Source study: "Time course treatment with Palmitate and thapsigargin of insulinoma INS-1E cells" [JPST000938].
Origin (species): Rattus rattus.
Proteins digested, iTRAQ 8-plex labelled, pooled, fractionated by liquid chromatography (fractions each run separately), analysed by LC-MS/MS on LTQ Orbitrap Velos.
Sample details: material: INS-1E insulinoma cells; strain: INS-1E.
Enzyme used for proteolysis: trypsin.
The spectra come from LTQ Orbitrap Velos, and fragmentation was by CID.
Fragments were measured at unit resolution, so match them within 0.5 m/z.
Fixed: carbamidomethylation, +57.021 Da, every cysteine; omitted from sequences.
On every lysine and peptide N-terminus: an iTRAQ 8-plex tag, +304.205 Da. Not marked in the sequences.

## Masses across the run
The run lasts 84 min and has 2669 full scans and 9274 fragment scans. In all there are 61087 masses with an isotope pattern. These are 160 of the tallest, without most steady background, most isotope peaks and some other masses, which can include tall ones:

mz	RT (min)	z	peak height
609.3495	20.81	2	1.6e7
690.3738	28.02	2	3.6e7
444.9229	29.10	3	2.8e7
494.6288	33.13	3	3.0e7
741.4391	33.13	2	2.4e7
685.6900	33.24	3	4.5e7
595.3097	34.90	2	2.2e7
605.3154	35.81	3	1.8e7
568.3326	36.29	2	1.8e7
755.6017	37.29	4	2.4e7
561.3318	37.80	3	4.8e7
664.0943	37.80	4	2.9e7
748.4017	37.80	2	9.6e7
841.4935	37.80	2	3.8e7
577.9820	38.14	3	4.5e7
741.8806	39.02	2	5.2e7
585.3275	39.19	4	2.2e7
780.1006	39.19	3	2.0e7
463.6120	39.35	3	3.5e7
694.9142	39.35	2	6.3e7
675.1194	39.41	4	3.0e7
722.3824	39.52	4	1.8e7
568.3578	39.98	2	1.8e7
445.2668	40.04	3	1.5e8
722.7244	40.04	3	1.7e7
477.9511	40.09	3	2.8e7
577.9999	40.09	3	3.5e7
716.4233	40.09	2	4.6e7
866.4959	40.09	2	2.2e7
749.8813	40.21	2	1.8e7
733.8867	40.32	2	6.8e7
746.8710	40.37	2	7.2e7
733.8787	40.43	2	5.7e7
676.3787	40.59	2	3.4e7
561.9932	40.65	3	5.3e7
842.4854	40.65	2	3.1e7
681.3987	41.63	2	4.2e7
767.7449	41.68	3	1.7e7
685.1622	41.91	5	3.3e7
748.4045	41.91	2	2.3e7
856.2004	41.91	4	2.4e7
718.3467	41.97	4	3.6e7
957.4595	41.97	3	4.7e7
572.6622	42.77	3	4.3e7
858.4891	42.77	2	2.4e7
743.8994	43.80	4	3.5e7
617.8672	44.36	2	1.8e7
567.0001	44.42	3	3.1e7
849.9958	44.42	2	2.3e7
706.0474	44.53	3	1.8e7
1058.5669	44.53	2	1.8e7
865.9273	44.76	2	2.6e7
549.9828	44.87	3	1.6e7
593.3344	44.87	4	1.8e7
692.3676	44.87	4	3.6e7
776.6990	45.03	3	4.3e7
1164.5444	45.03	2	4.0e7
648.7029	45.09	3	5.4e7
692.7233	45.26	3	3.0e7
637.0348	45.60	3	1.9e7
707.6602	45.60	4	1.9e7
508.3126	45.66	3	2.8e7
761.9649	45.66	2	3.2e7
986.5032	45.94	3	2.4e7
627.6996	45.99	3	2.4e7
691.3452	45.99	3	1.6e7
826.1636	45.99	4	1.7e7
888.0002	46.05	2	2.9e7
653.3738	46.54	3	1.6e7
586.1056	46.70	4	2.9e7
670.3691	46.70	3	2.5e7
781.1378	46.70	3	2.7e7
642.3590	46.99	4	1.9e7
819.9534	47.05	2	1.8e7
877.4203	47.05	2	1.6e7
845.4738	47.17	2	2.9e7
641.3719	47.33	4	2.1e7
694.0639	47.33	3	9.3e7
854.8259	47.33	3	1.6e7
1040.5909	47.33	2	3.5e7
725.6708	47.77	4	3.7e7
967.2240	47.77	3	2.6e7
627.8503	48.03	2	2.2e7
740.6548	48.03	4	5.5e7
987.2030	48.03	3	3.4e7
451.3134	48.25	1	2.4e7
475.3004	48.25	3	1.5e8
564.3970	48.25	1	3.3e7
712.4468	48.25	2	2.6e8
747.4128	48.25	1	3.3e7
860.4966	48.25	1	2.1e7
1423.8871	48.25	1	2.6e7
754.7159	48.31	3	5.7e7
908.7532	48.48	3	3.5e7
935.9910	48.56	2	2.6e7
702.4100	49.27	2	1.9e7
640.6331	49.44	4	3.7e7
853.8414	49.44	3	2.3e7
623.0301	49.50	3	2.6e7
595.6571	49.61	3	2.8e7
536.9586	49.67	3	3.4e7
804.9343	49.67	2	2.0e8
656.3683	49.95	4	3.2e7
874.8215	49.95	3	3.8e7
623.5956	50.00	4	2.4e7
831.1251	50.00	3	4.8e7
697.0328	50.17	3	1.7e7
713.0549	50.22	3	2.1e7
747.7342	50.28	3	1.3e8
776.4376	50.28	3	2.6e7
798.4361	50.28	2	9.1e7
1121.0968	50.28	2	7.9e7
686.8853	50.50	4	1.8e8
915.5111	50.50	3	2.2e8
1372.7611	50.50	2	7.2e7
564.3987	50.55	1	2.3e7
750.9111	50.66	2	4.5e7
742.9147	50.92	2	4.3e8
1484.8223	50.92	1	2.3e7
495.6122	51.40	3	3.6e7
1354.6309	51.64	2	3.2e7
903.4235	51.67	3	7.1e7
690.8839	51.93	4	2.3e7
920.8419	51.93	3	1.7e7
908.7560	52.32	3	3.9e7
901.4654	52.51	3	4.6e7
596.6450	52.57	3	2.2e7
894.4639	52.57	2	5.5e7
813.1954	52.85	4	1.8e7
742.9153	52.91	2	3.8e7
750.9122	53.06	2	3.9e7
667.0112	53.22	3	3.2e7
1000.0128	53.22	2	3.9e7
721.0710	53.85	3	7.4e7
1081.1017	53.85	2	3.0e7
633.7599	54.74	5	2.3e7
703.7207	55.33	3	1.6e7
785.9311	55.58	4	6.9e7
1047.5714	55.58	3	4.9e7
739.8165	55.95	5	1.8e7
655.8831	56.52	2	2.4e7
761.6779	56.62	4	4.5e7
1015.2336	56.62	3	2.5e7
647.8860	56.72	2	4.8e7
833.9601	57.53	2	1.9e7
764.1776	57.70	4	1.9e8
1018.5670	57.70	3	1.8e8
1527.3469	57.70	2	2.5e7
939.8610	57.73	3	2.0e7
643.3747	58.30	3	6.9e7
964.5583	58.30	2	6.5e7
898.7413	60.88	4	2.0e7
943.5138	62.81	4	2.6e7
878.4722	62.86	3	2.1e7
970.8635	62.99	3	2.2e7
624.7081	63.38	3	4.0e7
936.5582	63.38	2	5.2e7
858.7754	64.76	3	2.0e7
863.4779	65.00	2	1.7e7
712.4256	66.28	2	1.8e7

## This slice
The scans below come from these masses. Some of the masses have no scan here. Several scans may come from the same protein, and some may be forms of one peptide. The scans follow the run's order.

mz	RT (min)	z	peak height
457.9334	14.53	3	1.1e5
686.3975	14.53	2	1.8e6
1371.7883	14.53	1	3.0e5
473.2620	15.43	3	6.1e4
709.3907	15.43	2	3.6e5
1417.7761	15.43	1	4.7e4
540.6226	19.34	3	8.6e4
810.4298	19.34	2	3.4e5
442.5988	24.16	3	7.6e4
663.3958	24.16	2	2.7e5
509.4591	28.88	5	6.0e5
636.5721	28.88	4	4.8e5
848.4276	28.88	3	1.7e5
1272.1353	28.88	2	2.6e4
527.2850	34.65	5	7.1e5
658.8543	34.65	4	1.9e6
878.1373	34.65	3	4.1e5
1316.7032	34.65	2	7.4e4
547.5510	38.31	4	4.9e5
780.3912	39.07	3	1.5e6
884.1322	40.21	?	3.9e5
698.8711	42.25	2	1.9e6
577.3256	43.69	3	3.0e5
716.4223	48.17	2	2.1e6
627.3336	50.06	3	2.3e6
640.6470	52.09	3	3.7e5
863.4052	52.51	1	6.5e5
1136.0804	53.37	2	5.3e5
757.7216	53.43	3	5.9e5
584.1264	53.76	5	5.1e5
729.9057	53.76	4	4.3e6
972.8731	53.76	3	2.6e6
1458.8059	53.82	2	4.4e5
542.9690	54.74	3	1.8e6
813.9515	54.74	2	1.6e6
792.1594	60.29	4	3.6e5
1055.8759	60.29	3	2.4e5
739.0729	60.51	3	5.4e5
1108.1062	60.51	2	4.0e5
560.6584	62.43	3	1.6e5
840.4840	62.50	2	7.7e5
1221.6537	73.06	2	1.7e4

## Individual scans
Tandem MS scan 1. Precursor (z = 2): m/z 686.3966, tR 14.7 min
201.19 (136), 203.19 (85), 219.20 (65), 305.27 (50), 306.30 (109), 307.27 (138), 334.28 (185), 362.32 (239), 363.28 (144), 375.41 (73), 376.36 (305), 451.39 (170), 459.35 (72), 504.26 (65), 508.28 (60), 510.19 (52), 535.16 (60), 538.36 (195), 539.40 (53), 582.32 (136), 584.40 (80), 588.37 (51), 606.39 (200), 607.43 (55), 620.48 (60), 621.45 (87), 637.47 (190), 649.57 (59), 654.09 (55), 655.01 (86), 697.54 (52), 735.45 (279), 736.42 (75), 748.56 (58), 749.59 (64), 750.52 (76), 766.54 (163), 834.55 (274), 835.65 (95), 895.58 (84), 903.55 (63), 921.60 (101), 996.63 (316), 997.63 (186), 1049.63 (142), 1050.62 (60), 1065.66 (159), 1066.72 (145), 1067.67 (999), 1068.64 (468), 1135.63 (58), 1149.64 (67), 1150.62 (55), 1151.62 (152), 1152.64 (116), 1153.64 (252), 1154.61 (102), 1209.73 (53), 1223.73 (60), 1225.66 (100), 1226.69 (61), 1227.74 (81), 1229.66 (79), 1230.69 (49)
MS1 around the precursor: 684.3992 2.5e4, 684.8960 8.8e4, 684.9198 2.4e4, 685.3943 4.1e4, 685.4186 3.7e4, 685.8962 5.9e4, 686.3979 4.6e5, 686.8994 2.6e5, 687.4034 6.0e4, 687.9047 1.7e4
Hits:
1. ATEEVSK (confidence 0.99)
From: Calcium binding protein 39 (Cab39, A0A0G2JZH0, Rattus norvegicus)
Peak annotations: 376.36 (b1) | 451.39 (y1) | 459.35 (b2-H2O) | 538.36 (y2) | 539.40 (y2 iso1) | 588.37 (b3-H2O) | 606.39 (b3) | 607.43 (b3 iso1) | 620.48 (y3-NH3) | 637.47 (y3) | 735.45 (b4) | 736.42 (b4 iso1) | 748.56 (y4-H2O) | 749.59 (y4-NH3) | 766.54 (y4) | 834.55 (b5) | 835.65 (b5 iso1) | 895.58 (y5) | 903.55 (b6-H2O) | 921.60 (b6) | 996.63 (y6) | 997.63 (y6 iso1)

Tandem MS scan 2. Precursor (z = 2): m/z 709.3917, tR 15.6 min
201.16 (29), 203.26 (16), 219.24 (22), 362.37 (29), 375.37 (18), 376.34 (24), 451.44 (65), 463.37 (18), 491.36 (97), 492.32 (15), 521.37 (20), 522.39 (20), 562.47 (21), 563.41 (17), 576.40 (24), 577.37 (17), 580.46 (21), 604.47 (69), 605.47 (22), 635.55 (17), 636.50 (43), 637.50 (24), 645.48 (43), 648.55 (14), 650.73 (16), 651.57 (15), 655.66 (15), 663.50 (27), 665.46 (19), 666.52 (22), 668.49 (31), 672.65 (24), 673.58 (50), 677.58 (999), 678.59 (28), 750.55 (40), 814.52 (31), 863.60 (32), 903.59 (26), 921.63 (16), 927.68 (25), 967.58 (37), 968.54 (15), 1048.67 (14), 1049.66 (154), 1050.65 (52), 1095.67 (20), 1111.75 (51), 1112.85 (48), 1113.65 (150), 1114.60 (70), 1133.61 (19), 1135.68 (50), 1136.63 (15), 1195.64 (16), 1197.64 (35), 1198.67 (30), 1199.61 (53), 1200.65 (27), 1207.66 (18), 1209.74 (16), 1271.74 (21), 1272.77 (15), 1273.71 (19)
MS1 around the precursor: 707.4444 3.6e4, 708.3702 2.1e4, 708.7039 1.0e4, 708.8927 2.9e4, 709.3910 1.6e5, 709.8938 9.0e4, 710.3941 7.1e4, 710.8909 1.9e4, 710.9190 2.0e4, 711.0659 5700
Hits:
1. GEISM[Oxidation]EK (confidence 0.90)
From: Microfibrillar-associated protein 1A (Mfap1a, D4ACM9, Rattus norvegicus)
Peak annotations: 362.37 (b1) | 451.44 (y1) | 491.36 (b2) | 492.32 (b2 iso1) | 562.47 (y2-H2O) | 576.40 (a3) | 580.46 (y2) | 604.47 (b3) | 605.47 (b3 iso1) | 663.50 (a4) | 673.58 (b4-H2O) | 814.52 (y4) | 927.68 (y5) | 967.58 (b6) | 968.54 (b6 iso1)

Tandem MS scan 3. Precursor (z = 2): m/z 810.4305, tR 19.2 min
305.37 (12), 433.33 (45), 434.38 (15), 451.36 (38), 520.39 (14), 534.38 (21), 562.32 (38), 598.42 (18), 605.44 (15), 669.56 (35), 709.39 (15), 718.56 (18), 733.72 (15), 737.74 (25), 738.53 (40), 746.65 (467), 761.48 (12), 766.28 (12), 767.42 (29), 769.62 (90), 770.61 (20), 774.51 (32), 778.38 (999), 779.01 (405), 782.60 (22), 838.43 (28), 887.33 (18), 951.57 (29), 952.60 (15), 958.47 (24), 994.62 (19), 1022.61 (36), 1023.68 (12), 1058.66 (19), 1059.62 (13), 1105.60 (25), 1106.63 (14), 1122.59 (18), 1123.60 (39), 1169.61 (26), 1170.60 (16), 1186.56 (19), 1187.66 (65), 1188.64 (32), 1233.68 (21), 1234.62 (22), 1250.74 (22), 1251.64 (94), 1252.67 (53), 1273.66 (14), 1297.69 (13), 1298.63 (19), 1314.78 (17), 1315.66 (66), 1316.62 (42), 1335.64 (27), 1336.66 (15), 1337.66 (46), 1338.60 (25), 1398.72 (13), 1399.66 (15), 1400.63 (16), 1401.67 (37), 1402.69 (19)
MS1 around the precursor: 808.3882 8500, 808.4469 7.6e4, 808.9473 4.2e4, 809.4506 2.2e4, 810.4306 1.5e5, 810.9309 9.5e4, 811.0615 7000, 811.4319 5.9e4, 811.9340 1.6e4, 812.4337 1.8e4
Hits:
1. QEM[Oxidation]ELAM[Oxidation]K (confidence 0.90)
From: RUN and FYVE domain containing 3 (Rufy3, A0A8I6ARF6, Rattus norvegicus)
Peak annotations: 451.36 (y1) | 534.38 (a2) | 562.32 (b2) | 598.42 (y2) | 669.56 (y3) | 782.60 (y4) | 838.43 (b4) | 951.57 (b5) | 952.60 (b5 iso1) | 1022.61 (b6) | 1023.68 (b6 iso1) | 1187.66 (y7) | 1188.64 (y7 iso1)

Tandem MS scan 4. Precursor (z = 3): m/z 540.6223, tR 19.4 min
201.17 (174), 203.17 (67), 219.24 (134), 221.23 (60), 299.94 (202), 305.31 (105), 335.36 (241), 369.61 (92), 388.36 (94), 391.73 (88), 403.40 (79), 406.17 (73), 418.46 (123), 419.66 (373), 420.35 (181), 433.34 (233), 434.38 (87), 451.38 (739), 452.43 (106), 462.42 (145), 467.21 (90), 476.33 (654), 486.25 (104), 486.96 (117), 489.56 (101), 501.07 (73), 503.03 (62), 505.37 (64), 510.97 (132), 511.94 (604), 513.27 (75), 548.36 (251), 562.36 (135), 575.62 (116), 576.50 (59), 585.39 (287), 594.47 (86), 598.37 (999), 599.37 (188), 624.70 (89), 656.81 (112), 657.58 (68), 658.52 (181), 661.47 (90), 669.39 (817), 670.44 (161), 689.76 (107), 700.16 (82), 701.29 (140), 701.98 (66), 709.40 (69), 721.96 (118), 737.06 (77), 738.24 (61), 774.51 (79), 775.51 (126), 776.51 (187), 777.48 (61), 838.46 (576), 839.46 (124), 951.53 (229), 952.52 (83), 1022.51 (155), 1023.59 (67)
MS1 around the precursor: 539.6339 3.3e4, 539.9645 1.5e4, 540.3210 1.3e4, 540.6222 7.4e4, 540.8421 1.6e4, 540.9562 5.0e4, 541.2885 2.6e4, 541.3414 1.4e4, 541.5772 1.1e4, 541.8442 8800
The same neutral mass as scan 3, at another charge and at about the same time. The peaks in common include scan 3's b2, b4, b5, b6, y1, y2 and y3.
Hits:
1. QEM[Oxidation]ELAM[Oxidation]K (confidence 0.99)
From: RUN and FYVE domain containing 3 (Rufy3, A0A8I6ARF6, Rattus norvegicus)
Peak annotations: 299.94 (y2++) | 335.36 (y3++) | 391.73 (y4++) | 419.66 (b4++) | 433.34 (b1) | 434.38 (b1 iso1) | 451.38 (y1) | 452.43 (y1 iso1) | 476.33 (b5++) | 503.03 (b6-H2O++) | 511.94 (b6++) | 562.36 (b2) | 585.39 (b7++ or y7-H2O++) | 594.47 (y7++) | 598.37 (y2) | 599.37 (y2 iso1) | 669.39 (y3) | 670.44 (y3 iso1) | 709.40 (b3) | 838.46 (b4) | 839.46 (b4 iso1) | 951.53 (b5) | 952.52 (b5 iso1) | 1022.51 (b6) | 1023.59 (b6 iso1)

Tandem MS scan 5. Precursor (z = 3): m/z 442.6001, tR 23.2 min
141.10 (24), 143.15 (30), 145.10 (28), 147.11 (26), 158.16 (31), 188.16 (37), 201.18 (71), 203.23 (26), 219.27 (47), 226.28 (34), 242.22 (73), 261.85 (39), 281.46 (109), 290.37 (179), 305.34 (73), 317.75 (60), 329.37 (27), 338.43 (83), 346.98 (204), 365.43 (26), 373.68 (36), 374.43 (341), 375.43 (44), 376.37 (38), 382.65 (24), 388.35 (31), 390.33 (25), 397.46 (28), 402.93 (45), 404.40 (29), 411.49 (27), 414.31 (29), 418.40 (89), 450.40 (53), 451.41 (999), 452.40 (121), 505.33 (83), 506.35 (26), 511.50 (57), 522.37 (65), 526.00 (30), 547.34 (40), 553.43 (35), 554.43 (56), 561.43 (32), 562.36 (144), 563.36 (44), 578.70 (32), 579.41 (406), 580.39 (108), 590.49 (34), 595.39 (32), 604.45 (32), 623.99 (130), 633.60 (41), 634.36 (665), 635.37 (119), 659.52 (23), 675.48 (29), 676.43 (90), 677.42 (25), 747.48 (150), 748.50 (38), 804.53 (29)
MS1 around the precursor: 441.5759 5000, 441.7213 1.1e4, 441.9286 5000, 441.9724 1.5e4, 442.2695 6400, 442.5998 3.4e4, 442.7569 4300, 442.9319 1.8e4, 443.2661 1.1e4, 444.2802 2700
Hits:
1. EAELGAK (confidence 0.99)
From: a variant or close relative of Polyadenylate-binding protein 1 (Pabpc1, Q9EPH8, Rattus norvegicus)
Peak annotations: 290.37 (y3++) | 338.43 (y4-NH3++) | 346.98 (y4++) | 374.43 (b4++) | 451.41 (y1) | 452.40 (y1 iso1) | 505.33 (b2) | 506.35 (b2 iso1) | 522.37 (y2) | 561.43 (y3-H2O) | 562.36 (y3-NH3) | 563.36 (y3-NH3 iso1) | 579.41 (y3) | 580.39 (y3 iso1) | 634.36 (b3) | 635.37 (b3 iso1) | 747.48 (b4) | 748.50 (b4 iso1)

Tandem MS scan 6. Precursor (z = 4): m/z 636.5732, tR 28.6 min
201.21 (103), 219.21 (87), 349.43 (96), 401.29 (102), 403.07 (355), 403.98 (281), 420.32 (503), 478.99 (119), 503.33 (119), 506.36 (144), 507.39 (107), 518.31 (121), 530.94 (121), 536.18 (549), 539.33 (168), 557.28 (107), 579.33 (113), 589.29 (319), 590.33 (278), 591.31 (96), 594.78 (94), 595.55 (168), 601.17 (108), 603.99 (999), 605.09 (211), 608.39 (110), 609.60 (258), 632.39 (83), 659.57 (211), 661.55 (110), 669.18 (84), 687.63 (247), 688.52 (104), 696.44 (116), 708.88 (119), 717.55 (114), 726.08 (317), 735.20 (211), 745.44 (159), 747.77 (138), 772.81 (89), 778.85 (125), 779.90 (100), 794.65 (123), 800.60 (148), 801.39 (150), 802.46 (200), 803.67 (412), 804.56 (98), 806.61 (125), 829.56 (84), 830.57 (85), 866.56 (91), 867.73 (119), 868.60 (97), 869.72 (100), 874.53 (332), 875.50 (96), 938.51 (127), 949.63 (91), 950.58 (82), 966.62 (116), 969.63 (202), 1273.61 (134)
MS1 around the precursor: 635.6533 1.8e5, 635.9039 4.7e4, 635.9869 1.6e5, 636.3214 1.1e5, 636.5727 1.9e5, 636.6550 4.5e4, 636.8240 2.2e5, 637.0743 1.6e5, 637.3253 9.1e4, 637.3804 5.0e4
Hits:
1. DM[Oxidation]ELEHFDERDKAQR (confidence 0.99)
From: Serine/threonine-protein kinase DCLK1 (Dclk1, A0A8I5ZWQ8, Rattus norvegicus)
Peak annotations: 403.07 (y7+++) | 420.32 (b1) | 536.18 (y10+++) | 539.33 (a2 or y6++) | 603.99 (y7++) | 632.39 (prec-H2O++++) | 661.55 (y8++) | 669.18 (b8++) | 696.44 (b3) | 708.88 (y14+++) | 726.08 (y9-H2O++) | 735.20 (y9++) | 803.67 (y10++) | 806.61 (y4) | 869.72 (b11++) | 938.51 (b5)

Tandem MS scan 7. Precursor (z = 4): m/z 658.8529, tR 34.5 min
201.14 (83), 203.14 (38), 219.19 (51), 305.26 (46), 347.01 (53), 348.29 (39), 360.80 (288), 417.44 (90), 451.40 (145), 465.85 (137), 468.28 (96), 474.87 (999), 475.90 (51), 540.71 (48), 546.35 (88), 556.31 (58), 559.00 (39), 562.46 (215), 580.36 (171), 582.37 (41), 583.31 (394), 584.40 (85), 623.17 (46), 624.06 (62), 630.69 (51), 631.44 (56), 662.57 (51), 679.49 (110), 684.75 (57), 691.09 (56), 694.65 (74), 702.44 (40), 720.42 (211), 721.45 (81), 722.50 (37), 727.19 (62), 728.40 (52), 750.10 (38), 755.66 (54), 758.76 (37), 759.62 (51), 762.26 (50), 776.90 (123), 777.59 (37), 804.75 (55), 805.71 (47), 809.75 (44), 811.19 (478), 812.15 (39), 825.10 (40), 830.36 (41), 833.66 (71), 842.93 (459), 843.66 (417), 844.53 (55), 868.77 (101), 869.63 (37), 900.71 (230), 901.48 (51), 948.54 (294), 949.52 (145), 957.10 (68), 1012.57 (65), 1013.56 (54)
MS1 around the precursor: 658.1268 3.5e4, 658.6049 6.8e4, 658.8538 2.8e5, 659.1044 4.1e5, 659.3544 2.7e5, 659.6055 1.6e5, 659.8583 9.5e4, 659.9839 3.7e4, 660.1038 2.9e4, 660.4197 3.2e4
Hits:
1. YDHLDPAEM[Oxidation]EKVEK (confidence 0.99)
From: Heat shock 70 kDa protein 4L (Hspa4l, F7F2F3, Rattus norvegicus)
Peak annotations: 360.80 (b3++) | 417.44 (b4++) | 451.40 (y1) | 468.28 (b1) | 474.87 (b5++) | 559.00 (b7++) | 562.46 (y9+++ or y2-H2O) | 580.36 (y2) | 583.31 (b2) | 584.40 (b2 iso1) | 679.49 (y3) | 702.44 (b3-H2O) | 720.42 (b3) | 721.45 (b3 iso1) | 842.93 (y9++) | 900.71 (y10++) | 948.54 (b5) | 949.52 (b5 iso1) | 957.10 (y11++)

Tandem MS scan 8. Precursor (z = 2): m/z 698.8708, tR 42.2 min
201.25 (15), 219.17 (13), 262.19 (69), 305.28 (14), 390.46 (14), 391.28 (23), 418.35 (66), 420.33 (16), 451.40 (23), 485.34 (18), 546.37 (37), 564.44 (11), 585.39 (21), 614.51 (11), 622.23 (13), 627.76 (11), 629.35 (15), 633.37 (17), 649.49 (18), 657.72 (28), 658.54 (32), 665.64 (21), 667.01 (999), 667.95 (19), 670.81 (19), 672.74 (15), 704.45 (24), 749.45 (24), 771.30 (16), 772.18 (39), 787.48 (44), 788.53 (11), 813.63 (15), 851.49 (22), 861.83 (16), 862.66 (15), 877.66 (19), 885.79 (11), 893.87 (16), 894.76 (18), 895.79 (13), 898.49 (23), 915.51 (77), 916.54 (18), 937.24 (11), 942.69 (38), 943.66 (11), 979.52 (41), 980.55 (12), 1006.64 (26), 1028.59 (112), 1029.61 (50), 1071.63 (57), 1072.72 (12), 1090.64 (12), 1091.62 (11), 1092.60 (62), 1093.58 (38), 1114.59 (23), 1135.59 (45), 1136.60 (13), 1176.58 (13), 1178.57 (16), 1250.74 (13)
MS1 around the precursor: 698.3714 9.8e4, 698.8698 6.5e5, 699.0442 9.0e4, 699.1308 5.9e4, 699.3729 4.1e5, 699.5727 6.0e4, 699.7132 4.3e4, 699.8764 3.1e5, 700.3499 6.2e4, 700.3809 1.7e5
Hits:
1. LQM[Oxidation]ALEESR (confidence 0.90)
From: Epsin-2 (Epn2, Q9Z1Z3, Rattus norvegicus)
Peak annotations: 262.19 (y2) | 391.28 (y3) | 418.35 (b1) | 546.37 (b2) | 704.45 (y6) | 851.49 (y7) | 979.52 (y8) | 980.55 (y8 iso1) | 1006.64 (b6) | 1135.59 (b7) | 1136.60 (b7 iso1)

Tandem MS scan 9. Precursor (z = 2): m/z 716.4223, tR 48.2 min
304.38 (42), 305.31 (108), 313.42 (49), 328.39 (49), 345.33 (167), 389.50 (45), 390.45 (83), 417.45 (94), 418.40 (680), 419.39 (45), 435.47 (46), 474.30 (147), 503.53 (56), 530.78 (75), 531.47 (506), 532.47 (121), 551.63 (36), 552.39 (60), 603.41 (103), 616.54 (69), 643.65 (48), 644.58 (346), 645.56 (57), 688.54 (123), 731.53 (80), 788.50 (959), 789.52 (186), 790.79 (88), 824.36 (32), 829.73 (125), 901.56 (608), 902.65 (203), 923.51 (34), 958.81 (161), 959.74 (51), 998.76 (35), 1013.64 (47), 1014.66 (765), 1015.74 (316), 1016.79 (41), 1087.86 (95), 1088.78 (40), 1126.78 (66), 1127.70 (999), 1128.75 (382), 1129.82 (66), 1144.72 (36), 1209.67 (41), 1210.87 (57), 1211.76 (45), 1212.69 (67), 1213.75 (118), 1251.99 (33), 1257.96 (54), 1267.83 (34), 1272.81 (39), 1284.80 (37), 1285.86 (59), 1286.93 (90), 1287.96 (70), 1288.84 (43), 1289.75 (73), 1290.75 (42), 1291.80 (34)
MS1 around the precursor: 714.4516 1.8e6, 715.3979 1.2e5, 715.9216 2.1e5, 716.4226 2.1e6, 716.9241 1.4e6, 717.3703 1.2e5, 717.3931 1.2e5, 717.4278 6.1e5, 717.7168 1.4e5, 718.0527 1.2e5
Hits:
1. LLLGQEEGLR (confidence 0.99)
From: Cingulin (Cgn, A0ABK0LBY8, Rattus norvegicus)
Peak annotations: 328.39 (y3-NH3) | 345.33 (y3) | 390.45 (a1) | 418.40 (b1) | 419.39 (b1 iso1) | 474.30 (y4) | 503.53 (a2) | 531.47 (b2) | 532.47 (b2 iso1) | 603.41 (y5) | 616.54 (a3) | 644.58 (b3) | 645.56 (b3 iso1) | 731.53 (y6) | 788.50 (y7) | 789.52 (y7 iso1) | 829.73 (b5) | 901.56 (y8) | 902.65 (y8 iso1) | 958.81 (b6) | 959.74 (b6 iso1) | 1014.66 (y9) | 1015.74 (y9 iso1) | 1087.86 (b7) | 1088.78 (b7 iso1) | 1126.78 (b8-H2O) | 1127.70 (b8-NH3) | 1128.75 (b8-NH3 iso1) | 1144.72 (b8) | 1257.96 (b9)

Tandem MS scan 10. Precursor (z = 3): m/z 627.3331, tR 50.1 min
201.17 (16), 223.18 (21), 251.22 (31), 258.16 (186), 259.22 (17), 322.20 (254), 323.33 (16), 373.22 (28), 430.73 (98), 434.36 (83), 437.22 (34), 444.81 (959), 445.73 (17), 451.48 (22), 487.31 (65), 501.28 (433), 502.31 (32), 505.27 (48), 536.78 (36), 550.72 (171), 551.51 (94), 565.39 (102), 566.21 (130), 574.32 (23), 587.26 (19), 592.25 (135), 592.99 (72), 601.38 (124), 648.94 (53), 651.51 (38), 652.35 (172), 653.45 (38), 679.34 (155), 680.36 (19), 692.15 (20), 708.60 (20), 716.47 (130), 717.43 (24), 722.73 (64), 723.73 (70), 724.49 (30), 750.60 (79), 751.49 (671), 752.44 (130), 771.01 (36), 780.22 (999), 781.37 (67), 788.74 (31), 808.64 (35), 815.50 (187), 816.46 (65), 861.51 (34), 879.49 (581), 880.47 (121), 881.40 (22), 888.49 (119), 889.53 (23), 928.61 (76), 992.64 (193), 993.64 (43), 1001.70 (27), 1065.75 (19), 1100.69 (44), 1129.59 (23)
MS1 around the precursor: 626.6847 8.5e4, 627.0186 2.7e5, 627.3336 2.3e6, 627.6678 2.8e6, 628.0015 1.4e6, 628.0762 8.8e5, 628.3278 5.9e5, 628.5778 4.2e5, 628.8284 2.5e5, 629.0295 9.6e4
Hits:
1. EAFVHIVTLEDM[Oxidation]R (confidence 0.99)
From: RNA-binding protein 12 (Rbm12, A0A9K3Y8G9, Rattus norvegicus)
Peak annotations: 322.20 (y2) | 434.36 (b1) | 437.22 (y3) | 444.81 (b5++) | 487.31 (b2-H2O) | 501.28 (b6++) | 505.27 (b2) | 550.72 (b7++) | 565.39 (y9++) | 566.21 (y4) | 601.38 (b8++) | 648.94 (b9-H2O++) | 652.35 (b3) | 653.45 (b3 iso1) | 679.34 (y5) | 680.36 (y5 iso1) | 751.49 (b4) | 752.44 (b4 iso1) | 771.01 (b11-H2O++) | 780.22 (b11++) | 879.49 (y7) | 880.47 (y7 iso1) | 888.49 (b5) | 889.53 (b5 iso1) | 992.64 (y8) | 993.64 (y8 iso1) | 1001.70 (b6) | 1100.69 (b7) | 1129.59 (y9)

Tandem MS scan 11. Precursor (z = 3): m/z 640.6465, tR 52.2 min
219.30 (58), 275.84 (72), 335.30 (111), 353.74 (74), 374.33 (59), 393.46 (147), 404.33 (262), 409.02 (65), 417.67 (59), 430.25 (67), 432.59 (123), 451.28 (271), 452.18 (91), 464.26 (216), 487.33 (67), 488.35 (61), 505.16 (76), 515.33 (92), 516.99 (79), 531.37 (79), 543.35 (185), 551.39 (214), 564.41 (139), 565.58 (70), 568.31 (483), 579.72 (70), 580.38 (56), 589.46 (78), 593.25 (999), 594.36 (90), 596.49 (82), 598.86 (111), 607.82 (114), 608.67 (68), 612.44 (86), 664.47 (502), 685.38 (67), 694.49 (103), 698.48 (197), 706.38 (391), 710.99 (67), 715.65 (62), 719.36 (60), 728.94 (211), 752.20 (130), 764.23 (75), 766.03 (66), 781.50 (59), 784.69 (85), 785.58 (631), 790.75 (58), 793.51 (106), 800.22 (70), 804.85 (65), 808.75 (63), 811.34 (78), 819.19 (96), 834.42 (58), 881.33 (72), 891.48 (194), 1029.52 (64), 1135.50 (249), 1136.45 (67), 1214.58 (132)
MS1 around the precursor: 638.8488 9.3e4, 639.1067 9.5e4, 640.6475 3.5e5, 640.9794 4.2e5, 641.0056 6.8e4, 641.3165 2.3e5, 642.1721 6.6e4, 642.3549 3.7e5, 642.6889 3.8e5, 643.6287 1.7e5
Hits:
1. VM[Oxidation]FSPFGQIEECR (confidence 0.99)
From: CUGBP Elav-like family member 2 (Celf2, Q792H5, Rattus norvegicus)
Peak annotations: 335.30 (y2) | 353.74 (y5++) | 393.46 (b4++) | 404.33 (b1) | 417.67 (y6++) | 464.26 (y3) | 515.33 (b6++) | 551.39 (b2) | 568.31 (y9++) | 593.25 (y4) | 594.36 (y4 iso1) | 598.86 (b8-H2O++) | 607.82 (b8++) | 664.47 (b9++) | 685.38 (y11++) | 698.48 (b3) | 706.38 (y5) | 728.94 (b10++) | 784.69 (b11-H2O++) | 785.58 (b4) | 793.51 (b11++) | 834.42 (y6) | 891.48 (y7) | 1029.52 (b6) | 1135.50 (y9) | 1136.45 (y9 iso1) | 1214.58 (b8)

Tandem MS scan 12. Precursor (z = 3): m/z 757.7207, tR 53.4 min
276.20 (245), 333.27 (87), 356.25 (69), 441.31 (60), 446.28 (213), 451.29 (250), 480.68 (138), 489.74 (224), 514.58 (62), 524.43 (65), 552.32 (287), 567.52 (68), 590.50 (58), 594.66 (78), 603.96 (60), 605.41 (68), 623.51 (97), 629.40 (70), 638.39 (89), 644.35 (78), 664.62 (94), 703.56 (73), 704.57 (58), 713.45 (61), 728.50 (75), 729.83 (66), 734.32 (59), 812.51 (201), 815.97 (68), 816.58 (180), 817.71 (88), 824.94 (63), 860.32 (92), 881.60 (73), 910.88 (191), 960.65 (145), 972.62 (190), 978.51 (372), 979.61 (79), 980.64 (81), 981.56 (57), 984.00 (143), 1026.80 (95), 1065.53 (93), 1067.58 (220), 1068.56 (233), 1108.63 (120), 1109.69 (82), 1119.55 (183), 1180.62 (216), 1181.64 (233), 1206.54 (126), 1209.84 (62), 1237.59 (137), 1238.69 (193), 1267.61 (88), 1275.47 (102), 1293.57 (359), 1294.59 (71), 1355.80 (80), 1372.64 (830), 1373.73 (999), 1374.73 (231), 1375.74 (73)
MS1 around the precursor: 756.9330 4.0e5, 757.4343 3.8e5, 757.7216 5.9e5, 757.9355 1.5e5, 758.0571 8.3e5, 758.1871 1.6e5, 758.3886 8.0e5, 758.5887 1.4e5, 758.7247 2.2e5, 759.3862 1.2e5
Hits:
1. GFGFVCFSSPEEATK (confidence 0.99)
From: Polyadenylate-binding protein 1 (Pabpc1, Q9EPH8, Rattus norvegicus)
Peak annotations: 441.31 (y5++) | 451.29 (y1) | 489.74 (y6++) | 524.43 (y7-H2O++) | 552.32 (y2) | 603.96 (b8++) | 605.41 (y3-H2O) | 623.51 (y3) | 638.39 (b9-H2O++) | 713.45 (b4) | 734.32 (y4-H2O) | 812.51 (b5) | 815.97 (b12-H2O++) | 824.94 (b12++) | 860.32 (b13++) | 881.60 (y5) | 910.88 (b14++) | 972.62 (b6) | 978.51 (y6) | 979.61 (y6 iso1) | 1065.53 (y7) | 1119.55 (b7) | 1206.54 (b8) | 1293.57 (b9) | 1294.59 (b9 iso1) | 1372.64 (b10-H2O)

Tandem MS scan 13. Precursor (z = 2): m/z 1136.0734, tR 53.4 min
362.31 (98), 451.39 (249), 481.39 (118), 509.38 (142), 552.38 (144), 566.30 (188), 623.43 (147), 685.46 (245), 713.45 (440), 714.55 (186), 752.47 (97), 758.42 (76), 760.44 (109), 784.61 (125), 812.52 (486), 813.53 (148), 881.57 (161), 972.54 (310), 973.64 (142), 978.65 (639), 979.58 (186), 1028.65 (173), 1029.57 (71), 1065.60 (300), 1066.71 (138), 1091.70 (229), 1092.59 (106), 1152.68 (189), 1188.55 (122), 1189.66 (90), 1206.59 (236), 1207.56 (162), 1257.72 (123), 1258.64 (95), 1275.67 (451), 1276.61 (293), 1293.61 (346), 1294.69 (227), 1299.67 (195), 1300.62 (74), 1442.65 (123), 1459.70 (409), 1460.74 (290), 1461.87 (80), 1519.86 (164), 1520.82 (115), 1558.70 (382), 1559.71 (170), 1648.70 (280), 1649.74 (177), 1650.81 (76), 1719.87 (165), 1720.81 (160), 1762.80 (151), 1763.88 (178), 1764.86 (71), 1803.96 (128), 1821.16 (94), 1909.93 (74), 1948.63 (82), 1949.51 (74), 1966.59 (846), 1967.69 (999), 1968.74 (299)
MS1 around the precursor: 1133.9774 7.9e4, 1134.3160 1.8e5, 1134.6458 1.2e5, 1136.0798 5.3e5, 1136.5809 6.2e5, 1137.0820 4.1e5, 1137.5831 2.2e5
The same neutral mass as scan 12, at another charge and at about the same time. The peaks in common include scan 12's b8, b9, y1, y2, y3, y5, y6 and y7.
Hits:
1. GFGFVCFSSPEEATK (confidence 0.99)
From: Polyadenylate-binding protein 1 (Pabpc1, Q9EPH8, Rattus norvegicus)
Peak annotations: 362.31 (b1) | 451.39 (y1) | 481.39 (a2) | 509.38 (b2) | 552.38 (y2) | 566.30 (b3) | 623.43 (y3) | 685.46 (a4) | 713.45 (b4) | 714.55 (b4 iso1) | 752.47 (y4) | 812.52 (b5) | 813.53 (b5 iso1) | 881.57 (y5) | 972.54 (b6) | 973.64 (b6 iso1) | 978.65 (y6) | 979.58 (y6 iso1) | 1065.60 (y7) | 1066.71 (y7 iso1) | 1152.68 (y8) | 1188.55 (b8-H2O) | 1189.66 (b8-H2O iso1) | 1206.59 (b8) | 1207.56 (b8 iso1) | 1275.67 (b9-H2O) | 1276.61 (b9-H2O iso1) | 1293.61 (b9) | 1294.69 (b9 iso1) | 1299.67 (y9) | 1300.62 (y9 iso1) | 1442.65 (y10-NH3) | 1459.70 (y10) | 1460.74 (y10 iso1) | 1519.86 (b11) | 1520.82 (b11 iso1) | 1558.70 (y11) | 1559.71 (y11 iso1) | 1648.70 (b12) | 1649.74 (b12 iso1) | 1719.87 (b13) | 1720.81 (b13 iso1) | 1762.80 (y13) | 1763.88 (y13 iso1) | 1909.93 (y14)

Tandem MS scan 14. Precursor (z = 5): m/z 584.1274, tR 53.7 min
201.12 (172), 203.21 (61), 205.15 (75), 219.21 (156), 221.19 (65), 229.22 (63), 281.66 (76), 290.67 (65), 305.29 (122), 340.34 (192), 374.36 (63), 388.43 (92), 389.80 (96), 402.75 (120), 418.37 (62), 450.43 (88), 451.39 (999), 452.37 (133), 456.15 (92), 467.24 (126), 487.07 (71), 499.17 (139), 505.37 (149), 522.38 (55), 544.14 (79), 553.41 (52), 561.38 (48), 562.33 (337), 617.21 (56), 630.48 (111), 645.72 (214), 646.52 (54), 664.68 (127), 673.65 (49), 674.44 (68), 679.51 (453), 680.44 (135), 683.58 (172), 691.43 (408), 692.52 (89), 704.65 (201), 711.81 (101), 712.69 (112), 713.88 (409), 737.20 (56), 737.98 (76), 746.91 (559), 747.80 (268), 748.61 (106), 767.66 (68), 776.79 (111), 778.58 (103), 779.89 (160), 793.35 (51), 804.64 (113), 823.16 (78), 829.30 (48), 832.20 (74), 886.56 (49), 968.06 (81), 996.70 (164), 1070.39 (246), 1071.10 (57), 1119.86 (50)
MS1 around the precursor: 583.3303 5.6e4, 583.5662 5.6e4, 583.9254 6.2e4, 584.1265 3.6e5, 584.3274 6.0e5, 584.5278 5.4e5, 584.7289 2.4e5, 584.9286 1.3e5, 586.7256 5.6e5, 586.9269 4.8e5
Hits:
1. SLADIEKEYNYGFVVEK (confidence 0.99)
From: Multivesicular body subunit 12A (Mvb12a, Q6P777, Rattus norvegicus)
Peak annotations: 290.67 (y2++) | 340.34 (y3++) | 389.80 (y4++) | 402.75 (b5++) | 451.39 (y1) | 452.37 (y1 iso1) | 505.37 (b2) | 630.48 (y8++) | 679.51 (y3) | 680.44 (y3 iso1) | 683.58 (b7++) | 691.43 (b4) | 692.52 (b4 iso1) | 711.81 (y9++) | 776.79 (y10++) | 778.58 (y4) | 804.64 (b5) | 886.56 (b10++) | 968.06 (b11++) | 996.70 (b12++) | 1070.39 (b13++) | 1119.86 (b14++)

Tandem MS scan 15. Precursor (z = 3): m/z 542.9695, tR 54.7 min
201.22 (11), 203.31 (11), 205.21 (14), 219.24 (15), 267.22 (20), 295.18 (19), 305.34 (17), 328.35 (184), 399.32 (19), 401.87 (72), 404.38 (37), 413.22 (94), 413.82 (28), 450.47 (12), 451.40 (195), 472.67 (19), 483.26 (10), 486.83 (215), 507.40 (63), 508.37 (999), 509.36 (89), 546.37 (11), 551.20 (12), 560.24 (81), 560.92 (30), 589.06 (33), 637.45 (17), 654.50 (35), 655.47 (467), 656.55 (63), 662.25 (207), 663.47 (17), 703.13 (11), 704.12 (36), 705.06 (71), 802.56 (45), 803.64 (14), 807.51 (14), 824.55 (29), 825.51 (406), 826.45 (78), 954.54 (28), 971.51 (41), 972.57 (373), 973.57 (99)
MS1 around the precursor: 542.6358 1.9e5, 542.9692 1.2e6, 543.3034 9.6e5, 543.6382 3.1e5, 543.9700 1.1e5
Hits:
1. VEEYFFGK (confidence 0.99)
From: Endoplasmic reticulum aminopeptidase 1 (Erap1, Q9JJ22, Rattus norvegicus)
Peak annotations: 328.35 (y3++) | 401.87 (y4++) | 404.38 (b1) | 413.22 (b4++) | 451.40 (y1) | 486.83 (b5++) | 508.37 (y2) | 509.36 (y2 iso1) | 560.24 (b6++) | 589.06 (b7++) | 655.47 (y3) | 656.55 (y3 iso1) | 662.25 (b3) | 802.56 (y4) | 803.64 (y4 iso1) | 825.51 (b4) | 826.45 (b4 iso1) | 954.54 (b5-H2O) | 972.57 (b5) | 973.57 (b5 iso1)

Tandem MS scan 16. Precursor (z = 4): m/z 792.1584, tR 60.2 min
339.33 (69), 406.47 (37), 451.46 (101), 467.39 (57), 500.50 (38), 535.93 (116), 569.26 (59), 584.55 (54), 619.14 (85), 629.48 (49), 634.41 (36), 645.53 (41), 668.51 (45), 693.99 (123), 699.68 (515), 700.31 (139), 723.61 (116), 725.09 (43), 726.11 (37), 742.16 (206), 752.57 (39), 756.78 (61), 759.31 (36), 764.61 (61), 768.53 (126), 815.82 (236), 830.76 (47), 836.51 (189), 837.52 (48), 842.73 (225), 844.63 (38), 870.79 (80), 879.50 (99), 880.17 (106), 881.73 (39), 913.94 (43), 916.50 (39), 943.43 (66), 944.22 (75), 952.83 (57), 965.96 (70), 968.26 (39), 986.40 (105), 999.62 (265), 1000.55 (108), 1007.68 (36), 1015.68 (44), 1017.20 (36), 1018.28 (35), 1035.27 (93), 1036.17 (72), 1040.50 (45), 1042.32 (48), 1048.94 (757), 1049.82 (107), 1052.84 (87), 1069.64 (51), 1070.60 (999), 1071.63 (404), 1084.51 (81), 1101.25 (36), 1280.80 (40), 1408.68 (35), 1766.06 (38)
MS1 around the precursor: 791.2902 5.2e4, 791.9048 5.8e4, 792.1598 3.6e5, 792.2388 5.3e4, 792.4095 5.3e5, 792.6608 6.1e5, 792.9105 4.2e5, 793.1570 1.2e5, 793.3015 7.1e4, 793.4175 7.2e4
Hits:
1. TLDSDYAPLQQFFVVM[Oxidation]EHCLK (confidence 0.99)
From: RUN and FYVE domain containing 3 (Rufy3, A0A8I6ARF6, Rattus norvegicus)
Peak annotations: 406.47 (b1) | 451.46 (y1) | 535.93 (b7++) | 619.14 (y7++) | 634.41 (b3) | 668.51 (y8++) | 699.68 (y14+++) | 742.16 (y9++) | 815.82 (y10++ or y17+++) | 836.51 (b5) | 837.52 (b5 iso1) | 842.73 (b12++) | 844.63 (y4-NH3) | 870.79 (y11-H2O++) | 879.50 (y11++) | 943.43 (y12++) | 999.62 (b6) | 1000.55 (b6 iso1) | 1048.94 (y14++) | 1070.60 (b7) | 1071.63 (b7 iso1) | 1084.51 (y15++) | 1280.80 (b9) | 1408.68 (b10)

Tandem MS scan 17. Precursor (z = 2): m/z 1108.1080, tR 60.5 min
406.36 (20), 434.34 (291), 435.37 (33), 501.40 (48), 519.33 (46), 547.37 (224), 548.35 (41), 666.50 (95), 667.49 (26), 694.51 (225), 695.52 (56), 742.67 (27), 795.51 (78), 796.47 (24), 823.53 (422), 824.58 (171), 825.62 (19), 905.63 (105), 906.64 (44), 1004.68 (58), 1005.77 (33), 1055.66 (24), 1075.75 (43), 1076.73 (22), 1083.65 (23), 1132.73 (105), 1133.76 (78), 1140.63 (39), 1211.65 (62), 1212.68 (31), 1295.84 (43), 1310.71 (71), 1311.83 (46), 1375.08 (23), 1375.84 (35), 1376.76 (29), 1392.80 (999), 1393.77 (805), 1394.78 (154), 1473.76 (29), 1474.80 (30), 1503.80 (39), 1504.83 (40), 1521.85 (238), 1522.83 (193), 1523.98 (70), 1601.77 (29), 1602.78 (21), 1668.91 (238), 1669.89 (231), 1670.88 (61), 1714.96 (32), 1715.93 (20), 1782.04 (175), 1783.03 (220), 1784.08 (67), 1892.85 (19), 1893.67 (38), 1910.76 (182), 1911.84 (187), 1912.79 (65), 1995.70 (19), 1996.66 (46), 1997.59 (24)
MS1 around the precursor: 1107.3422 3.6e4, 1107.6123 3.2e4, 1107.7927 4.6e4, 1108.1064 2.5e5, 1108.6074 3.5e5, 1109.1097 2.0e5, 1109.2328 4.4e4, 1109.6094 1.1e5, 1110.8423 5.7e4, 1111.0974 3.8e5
Hits:
1. ELFEPYGAVYQINVLR (confidence 0.99)
From: CUGBP Elav-like family member 2 (Celf2, Q792H5, Rattus norvegicus)
Peak annotations: 406.36 (a1) | 434.34 (b1) | 435.37 (b1 iso1) | 501.40 (y4) | 519.33 (a2) | 547.37 (b2) | 548.35 (b2 iso1) | 666.50 (a3) | 694.51 (b3) | 695.52 (b3 iso1) | 742.67 (y6) | 795.51 (a4) | 823.53 (b4) | 824.58 (b4 iso1) | 905.63 (y7) | 906.64 (y7 iso1) | 1004.68 (y8) | 1005.77 (y8 iso1) | 1055.66 (a6) | 1075.75 (y9) | 1076.73 (y9 iso1) | 1083.65 (b6) | 1132.73 (y10) | 1133.76 (y10 iso1) | 1140.63 (b7) | 1211.65 (b8) | 1212.68 (b8 iso1) | 1295.84 (y11) | 1310.71 (b9) | 1311.83 (b9 iso1) | 1375.84 (y12-NH3) | 1376.76 (y12-NH3 iso1) | 1392.80 (y12) | 1393.77 (y12 iso1) | 1473.76 (b10) | 1474.80 (b10 iso1) | 1503.80 (y13-H2O) | 1504.83 (y13-NH3) | 1521.85 (y13) | 1522.83 (y13 iso1) | 1601.77 (b11) | 1602.78 (b11 iso1) | 1668.91 (y14) | 1669.89 (y14 iso1) | 1714.96 (b12) | 1715.93 (b12 iso1) | 1782.04 (y15) | 1783.03 (y15 iso1)

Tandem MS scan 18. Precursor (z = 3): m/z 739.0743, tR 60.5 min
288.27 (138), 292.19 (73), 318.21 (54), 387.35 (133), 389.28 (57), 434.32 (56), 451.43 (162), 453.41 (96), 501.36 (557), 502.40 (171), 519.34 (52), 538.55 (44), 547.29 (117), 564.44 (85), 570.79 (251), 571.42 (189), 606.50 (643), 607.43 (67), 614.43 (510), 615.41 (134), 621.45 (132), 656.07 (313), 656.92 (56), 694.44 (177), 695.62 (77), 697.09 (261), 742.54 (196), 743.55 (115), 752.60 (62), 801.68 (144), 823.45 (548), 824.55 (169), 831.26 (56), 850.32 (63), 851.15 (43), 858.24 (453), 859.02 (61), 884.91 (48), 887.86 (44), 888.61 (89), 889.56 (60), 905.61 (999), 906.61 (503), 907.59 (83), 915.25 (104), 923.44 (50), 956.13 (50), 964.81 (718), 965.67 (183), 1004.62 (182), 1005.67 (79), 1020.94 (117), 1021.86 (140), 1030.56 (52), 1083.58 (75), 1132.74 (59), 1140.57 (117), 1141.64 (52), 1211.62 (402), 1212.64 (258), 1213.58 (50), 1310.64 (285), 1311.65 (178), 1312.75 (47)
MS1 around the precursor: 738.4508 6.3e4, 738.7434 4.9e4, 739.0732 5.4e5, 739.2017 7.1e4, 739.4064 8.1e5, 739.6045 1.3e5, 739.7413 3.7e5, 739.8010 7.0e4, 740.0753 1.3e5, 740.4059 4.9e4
The same neutral mass as scan 17, in a different charge state and at about the same time. Shared peaks include scan 17's b7, b8, b9, y4, y6, y7, y8 and y10.
Hits:
1. ELFEPYGAVYQINVLR (confidence 0.99)
From: CUGBP Elav-like family member 2 (Celf2, Q792H5, Rattus norvegicus)
Peak annotations: 288.27 (y2) | 387.35 (y3) | 434.32 (b1) | 453.41 (y7++) | 501.36 (y4) | 502.40 (y4 iso1) | 519.34 (a2) | 538.55 (y9++) | 547.29 (b2) | 570.79 (b7++) | 606.50 (b8++) | 614.43 (y5) | 615.41 (y5 iso1) | 656.07 (b9++) | 694.44 (b3) | 695.62 (b3 iso1) | 697.09 (y12++) | 742.54 (y6) | 743.55 (y6 iso1) | 752.60 (y13-H2O++) | 801.68 (b11++) | 823.45 (b4) | 824.55 (b4 iso1) | 858.24 (b12++) | 888.61 (y7-NH3) | 889.56 (y7-NH3 iso1) | 905.61 (y7) | 906.61 (y7 iso1) | 915.25 (b13++) | 964.81 (b14++) | 1004.62 (y8) | 1005.67 (y8 iso1) | 1020.94 (b15++) | 1083.58 (b6) | 1132.74 (y10) | 1140.57 (b7) | 1141.64 (b7 iso1) | 1211.62 (b8) | 1212.64 (b8 iso1) | 1310.64 (b9) | 1311.65 (b9 iso1)

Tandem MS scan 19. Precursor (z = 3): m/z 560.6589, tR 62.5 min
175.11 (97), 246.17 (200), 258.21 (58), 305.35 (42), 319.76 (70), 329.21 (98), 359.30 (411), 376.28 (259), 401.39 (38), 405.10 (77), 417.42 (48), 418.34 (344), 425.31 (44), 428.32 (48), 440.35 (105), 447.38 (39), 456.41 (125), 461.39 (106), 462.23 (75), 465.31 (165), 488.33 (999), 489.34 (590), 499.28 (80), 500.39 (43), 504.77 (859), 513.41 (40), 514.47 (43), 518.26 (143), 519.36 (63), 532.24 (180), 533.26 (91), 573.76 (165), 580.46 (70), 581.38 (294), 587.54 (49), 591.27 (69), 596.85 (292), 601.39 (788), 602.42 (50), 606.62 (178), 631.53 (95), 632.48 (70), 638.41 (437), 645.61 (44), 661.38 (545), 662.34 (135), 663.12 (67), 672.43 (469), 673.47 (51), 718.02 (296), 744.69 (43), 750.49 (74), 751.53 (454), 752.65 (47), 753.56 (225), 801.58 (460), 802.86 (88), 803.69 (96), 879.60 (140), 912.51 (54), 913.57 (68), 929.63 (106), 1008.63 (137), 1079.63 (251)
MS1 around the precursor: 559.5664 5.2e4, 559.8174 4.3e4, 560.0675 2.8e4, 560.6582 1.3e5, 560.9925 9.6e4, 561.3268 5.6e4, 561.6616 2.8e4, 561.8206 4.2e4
Hits:
1. LYGLQEALEIAR (confidence 0.99)
From: Transcription factor 20 (Tcf20, A0A8I5YBI4, Rattus norvegicus)
Peak annotations: 175.11 (y1) | 246.17 (y2) | 359.30 (y3) | 376.28 (b4++) | 401.39 (y7++) | 418.34 (b1) | 440.35 (b5++) | 456.41 (y8-H2O++) | 465.31 (y8++) | 488.33 (y4) | 504.77 (b6++) | 581.38 (b2) | 596.85 (b8++) | 601.39 (y5) | 602.42 (y5 iso1) | 638.41 (b3) | 661.38 (b9++) | 672.43 (y6) | 673.47 (y6 iso1) | 718.02 (b10++) | 751.53 (b4) | 752.65 (b4 iso1) | 753.56 (b11++) | 801.58 (y7) | 879.60 (b5) | 912.51 (y8-NH3) | 929.63 (y8) | 1008.63 (b6) | 1079.63 (b7)

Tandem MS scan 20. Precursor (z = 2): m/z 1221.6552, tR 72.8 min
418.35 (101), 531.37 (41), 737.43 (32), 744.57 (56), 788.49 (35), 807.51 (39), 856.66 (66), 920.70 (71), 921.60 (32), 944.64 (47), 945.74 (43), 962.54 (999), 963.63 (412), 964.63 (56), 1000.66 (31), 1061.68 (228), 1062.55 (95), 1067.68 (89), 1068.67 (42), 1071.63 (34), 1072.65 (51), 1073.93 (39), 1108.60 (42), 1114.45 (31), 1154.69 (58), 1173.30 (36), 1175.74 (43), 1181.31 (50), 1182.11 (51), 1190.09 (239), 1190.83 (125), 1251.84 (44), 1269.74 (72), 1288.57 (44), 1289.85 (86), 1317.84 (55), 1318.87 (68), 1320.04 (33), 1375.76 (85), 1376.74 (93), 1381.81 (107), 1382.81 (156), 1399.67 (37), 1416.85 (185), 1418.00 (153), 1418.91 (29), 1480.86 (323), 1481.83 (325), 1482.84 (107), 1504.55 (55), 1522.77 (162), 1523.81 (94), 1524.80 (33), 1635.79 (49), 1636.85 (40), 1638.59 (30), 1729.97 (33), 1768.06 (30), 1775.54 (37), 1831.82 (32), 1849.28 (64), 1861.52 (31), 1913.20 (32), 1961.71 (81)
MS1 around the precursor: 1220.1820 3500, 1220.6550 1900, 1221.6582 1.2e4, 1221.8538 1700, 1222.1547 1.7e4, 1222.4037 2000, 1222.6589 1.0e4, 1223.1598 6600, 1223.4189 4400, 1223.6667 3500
Hits:
1. IIM[Oxidation]ELFSNIVPQTAENFR (confidence 0.99)
From: E3 SUMO-protein ligase RanBP2 (Ranbp2, A0A8I5YC36, Rattus norvegicus)
Peak annotations: 418.35 (b1) | 737.43 (y6) | 807.51 (b4) | 920.70 (b5) | 921.60 (b5 iso1) | 944.64 (y8-H2O) | 962.54 (y8) | 963.63 (y8 iso1) | 1061.68 (y9) | 1062.55 (y9 iso1) | 1067.68 (b6) | 1068.67 (b6 iso1) | 1154.69 (b7) | 1251.84 (b8-NH3) | 1288.57 (y11) | 1375.76 (y12) | 1381.81 (b9) | 1480.86 (b10) | 1481.83 (b10 iso1) | 1522.77 (y13) | 1523.81 (y13 iso1) | 1635.79 (y14) | 1636.85 (y14 iso1)

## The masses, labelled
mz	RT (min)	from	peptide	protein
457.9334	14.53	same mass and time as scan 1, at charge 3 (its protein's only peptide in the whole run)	ATEEVSK	Cab39 (rests on one peptide)
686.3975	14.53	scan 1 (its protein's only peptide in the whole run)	ATEEVSK	Cab39 (rests on one peptide)
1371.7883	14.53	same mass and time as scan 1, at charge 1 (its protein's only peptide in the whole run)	ATEEVSK	Cab39 (rests on one peptide)
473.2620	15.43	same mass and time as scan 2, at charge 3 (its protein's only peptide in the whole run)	GEISM[Oxidation]EK	Mfap1a (rests on one peptide)
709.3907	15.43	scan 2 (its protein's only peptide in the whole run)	GEISM[Oxidation]EK	Mfap1a (rests on one peptide)
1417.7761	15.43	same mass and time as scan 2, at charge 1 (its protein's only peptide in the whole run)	GEISM[Oxidation]EK	Mfap1a (rests on one peptide)
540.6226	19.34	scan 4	QEM[Oxidation]ELAM[Oxidation]K	Rufy3
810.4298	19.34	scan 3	QEM[Oxidation]ELAM[Oxidation]K	Rufy3
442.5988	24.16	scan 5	EAELGAK	a variant or close relative of Pabpc1
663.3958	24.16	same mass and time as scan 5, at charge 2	EAELGAK	a variant or close relative of Pabpc1
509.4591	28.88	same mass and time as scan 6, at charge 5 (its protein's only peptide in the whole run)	DM[Oxidation]ELEHFDERDKAQR	Dclk1 (rests on one peptide)
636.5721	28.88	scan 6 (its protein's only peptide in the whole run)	DM[Oxidation]ELEHFDERDKAQR	Dclk1 (rests on one peptide)
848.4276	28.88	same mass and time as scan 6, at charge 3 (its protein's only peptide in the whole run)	DM[Oxidation]ELEHFDERDKAQR	Dclk1 (rests on one peptide)
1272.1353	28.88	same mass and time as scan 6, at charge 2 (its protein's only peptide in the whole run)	DM[Oxidation]ELEHFDERDKAQR	Dclk1 (rests on one peptide)
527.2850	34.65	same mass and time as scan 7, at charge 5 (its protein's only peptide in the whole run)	YDHLDPAEM[Oxidation]EKVEK	Hspa4l (rests on one peptide)
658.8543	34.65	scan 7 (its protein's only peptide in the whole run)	YDHLDPAEM[Oxidation]EKVEK	Hspa4l (rests on one peptide)
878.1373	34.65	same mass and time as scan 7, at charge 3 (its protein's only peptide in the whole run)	YDHLDPAEM[Oxidation]EKVEK	Hspa4l (rests on one peptide)
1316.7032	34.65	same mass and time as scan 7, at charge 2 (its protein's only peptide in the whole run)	YDHLDPAEM[Oxidation]EKVEK	Hspa4l (rests on one peptide)
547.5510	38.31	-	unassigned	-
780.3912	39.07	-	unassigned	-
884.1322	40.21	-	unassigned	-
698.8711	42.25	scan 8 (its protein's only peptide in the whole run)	LQM[Oxidation]ALEESR	Epn2 (rests on one peptide)
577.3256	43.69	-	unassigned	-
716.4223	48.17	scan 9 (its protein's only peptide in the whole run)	LLLGQEEGLR	Cgn (rests on one peptide)
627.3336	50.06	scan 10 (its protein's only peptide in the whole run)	EAFVHIVTLEDM[Oxidation]R	Rbm12 (rests on one peptide)
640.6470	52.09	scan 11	VM[Oxidation]FSPFGQIEECR	Celf2
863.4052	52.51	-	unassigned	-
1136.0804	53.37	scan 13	GFGFVCFSSPEEATK	Pabpc1
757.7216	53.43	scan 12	GFGFVCFSSPEEATK	Pabpc1
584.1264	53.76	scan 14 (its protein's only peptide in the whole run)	SLADIEKEYNYGFVVEK	Mvb12a (rests on one peptide)
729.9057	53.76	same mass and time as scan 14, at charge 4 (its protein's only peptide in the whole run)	SLADIEKEYNYGFVVEK	Mvb12a (rests on one peptide)
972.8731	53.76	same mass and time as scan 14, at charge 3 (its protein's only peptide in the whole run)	SLADIEKEYNYGFVVEK	Mvb12a (rests on one peptide)
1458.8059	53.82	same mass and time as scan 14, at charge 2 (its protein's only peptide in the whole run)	SLADIEKEYNYGFVVEK	Mvb12a (rests on one peptide)
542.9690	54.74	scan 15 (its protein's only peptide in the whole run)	VEEYFFGK	Erap1 (rests on one peptide)
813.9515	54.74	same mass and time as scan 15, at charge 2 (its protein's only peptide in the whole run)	VEEYFFGK	Erap1 (rests on one peptide)
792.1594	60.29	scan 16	TLDSDYAPLQQFFVVM[Oxidation]EHCLK	Rufy3
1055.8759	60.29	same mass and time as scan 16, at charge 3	TLDSDYAPLQQFFVVM[Oxidation]EHCLK	Rufy3
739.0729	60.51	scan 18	ELFEPYGAVYQINVLR	Celf2
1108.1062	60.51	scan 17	ELFEPYGAVYQINVLR	Celf2
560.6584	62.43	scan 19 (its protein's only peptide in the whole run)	LYGLQEALEIAR	Tcf20 (rests on one peptide)
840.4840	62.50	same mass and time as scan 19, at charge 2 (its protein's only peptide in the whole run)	LYGLQEALEIAR	Tcf20 (rests on one peptide)
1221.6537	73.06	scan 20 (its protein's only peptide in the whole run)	IIM[Oxidation]ELFSNIVPQTAENFR	Ranbp2 (rests on one peptide)

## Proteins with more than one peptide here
- Scans 3, 4 and 16: 2 peptides of RUN and FYVE domain containing 3 (Rufy3, A0A8I6ARF6, Rattus norvegicus). These scans cover residues 161-181 and 439-446 of its 687 residues.
- Scans 5, 12 and 13: 2 peptides of Polyadenylate-binding protein 1 (Pabpc1, Q9EPH8, Rattus norvegicus) or of its close relatives.
- Scans 11, 17 and 18: 2 peptides of CUGBP Elav-like family member 2 (Celf2, Q792H5, Rattus norvegicus). These scans cover residues 58-73 and 150-162 of its 508 residues.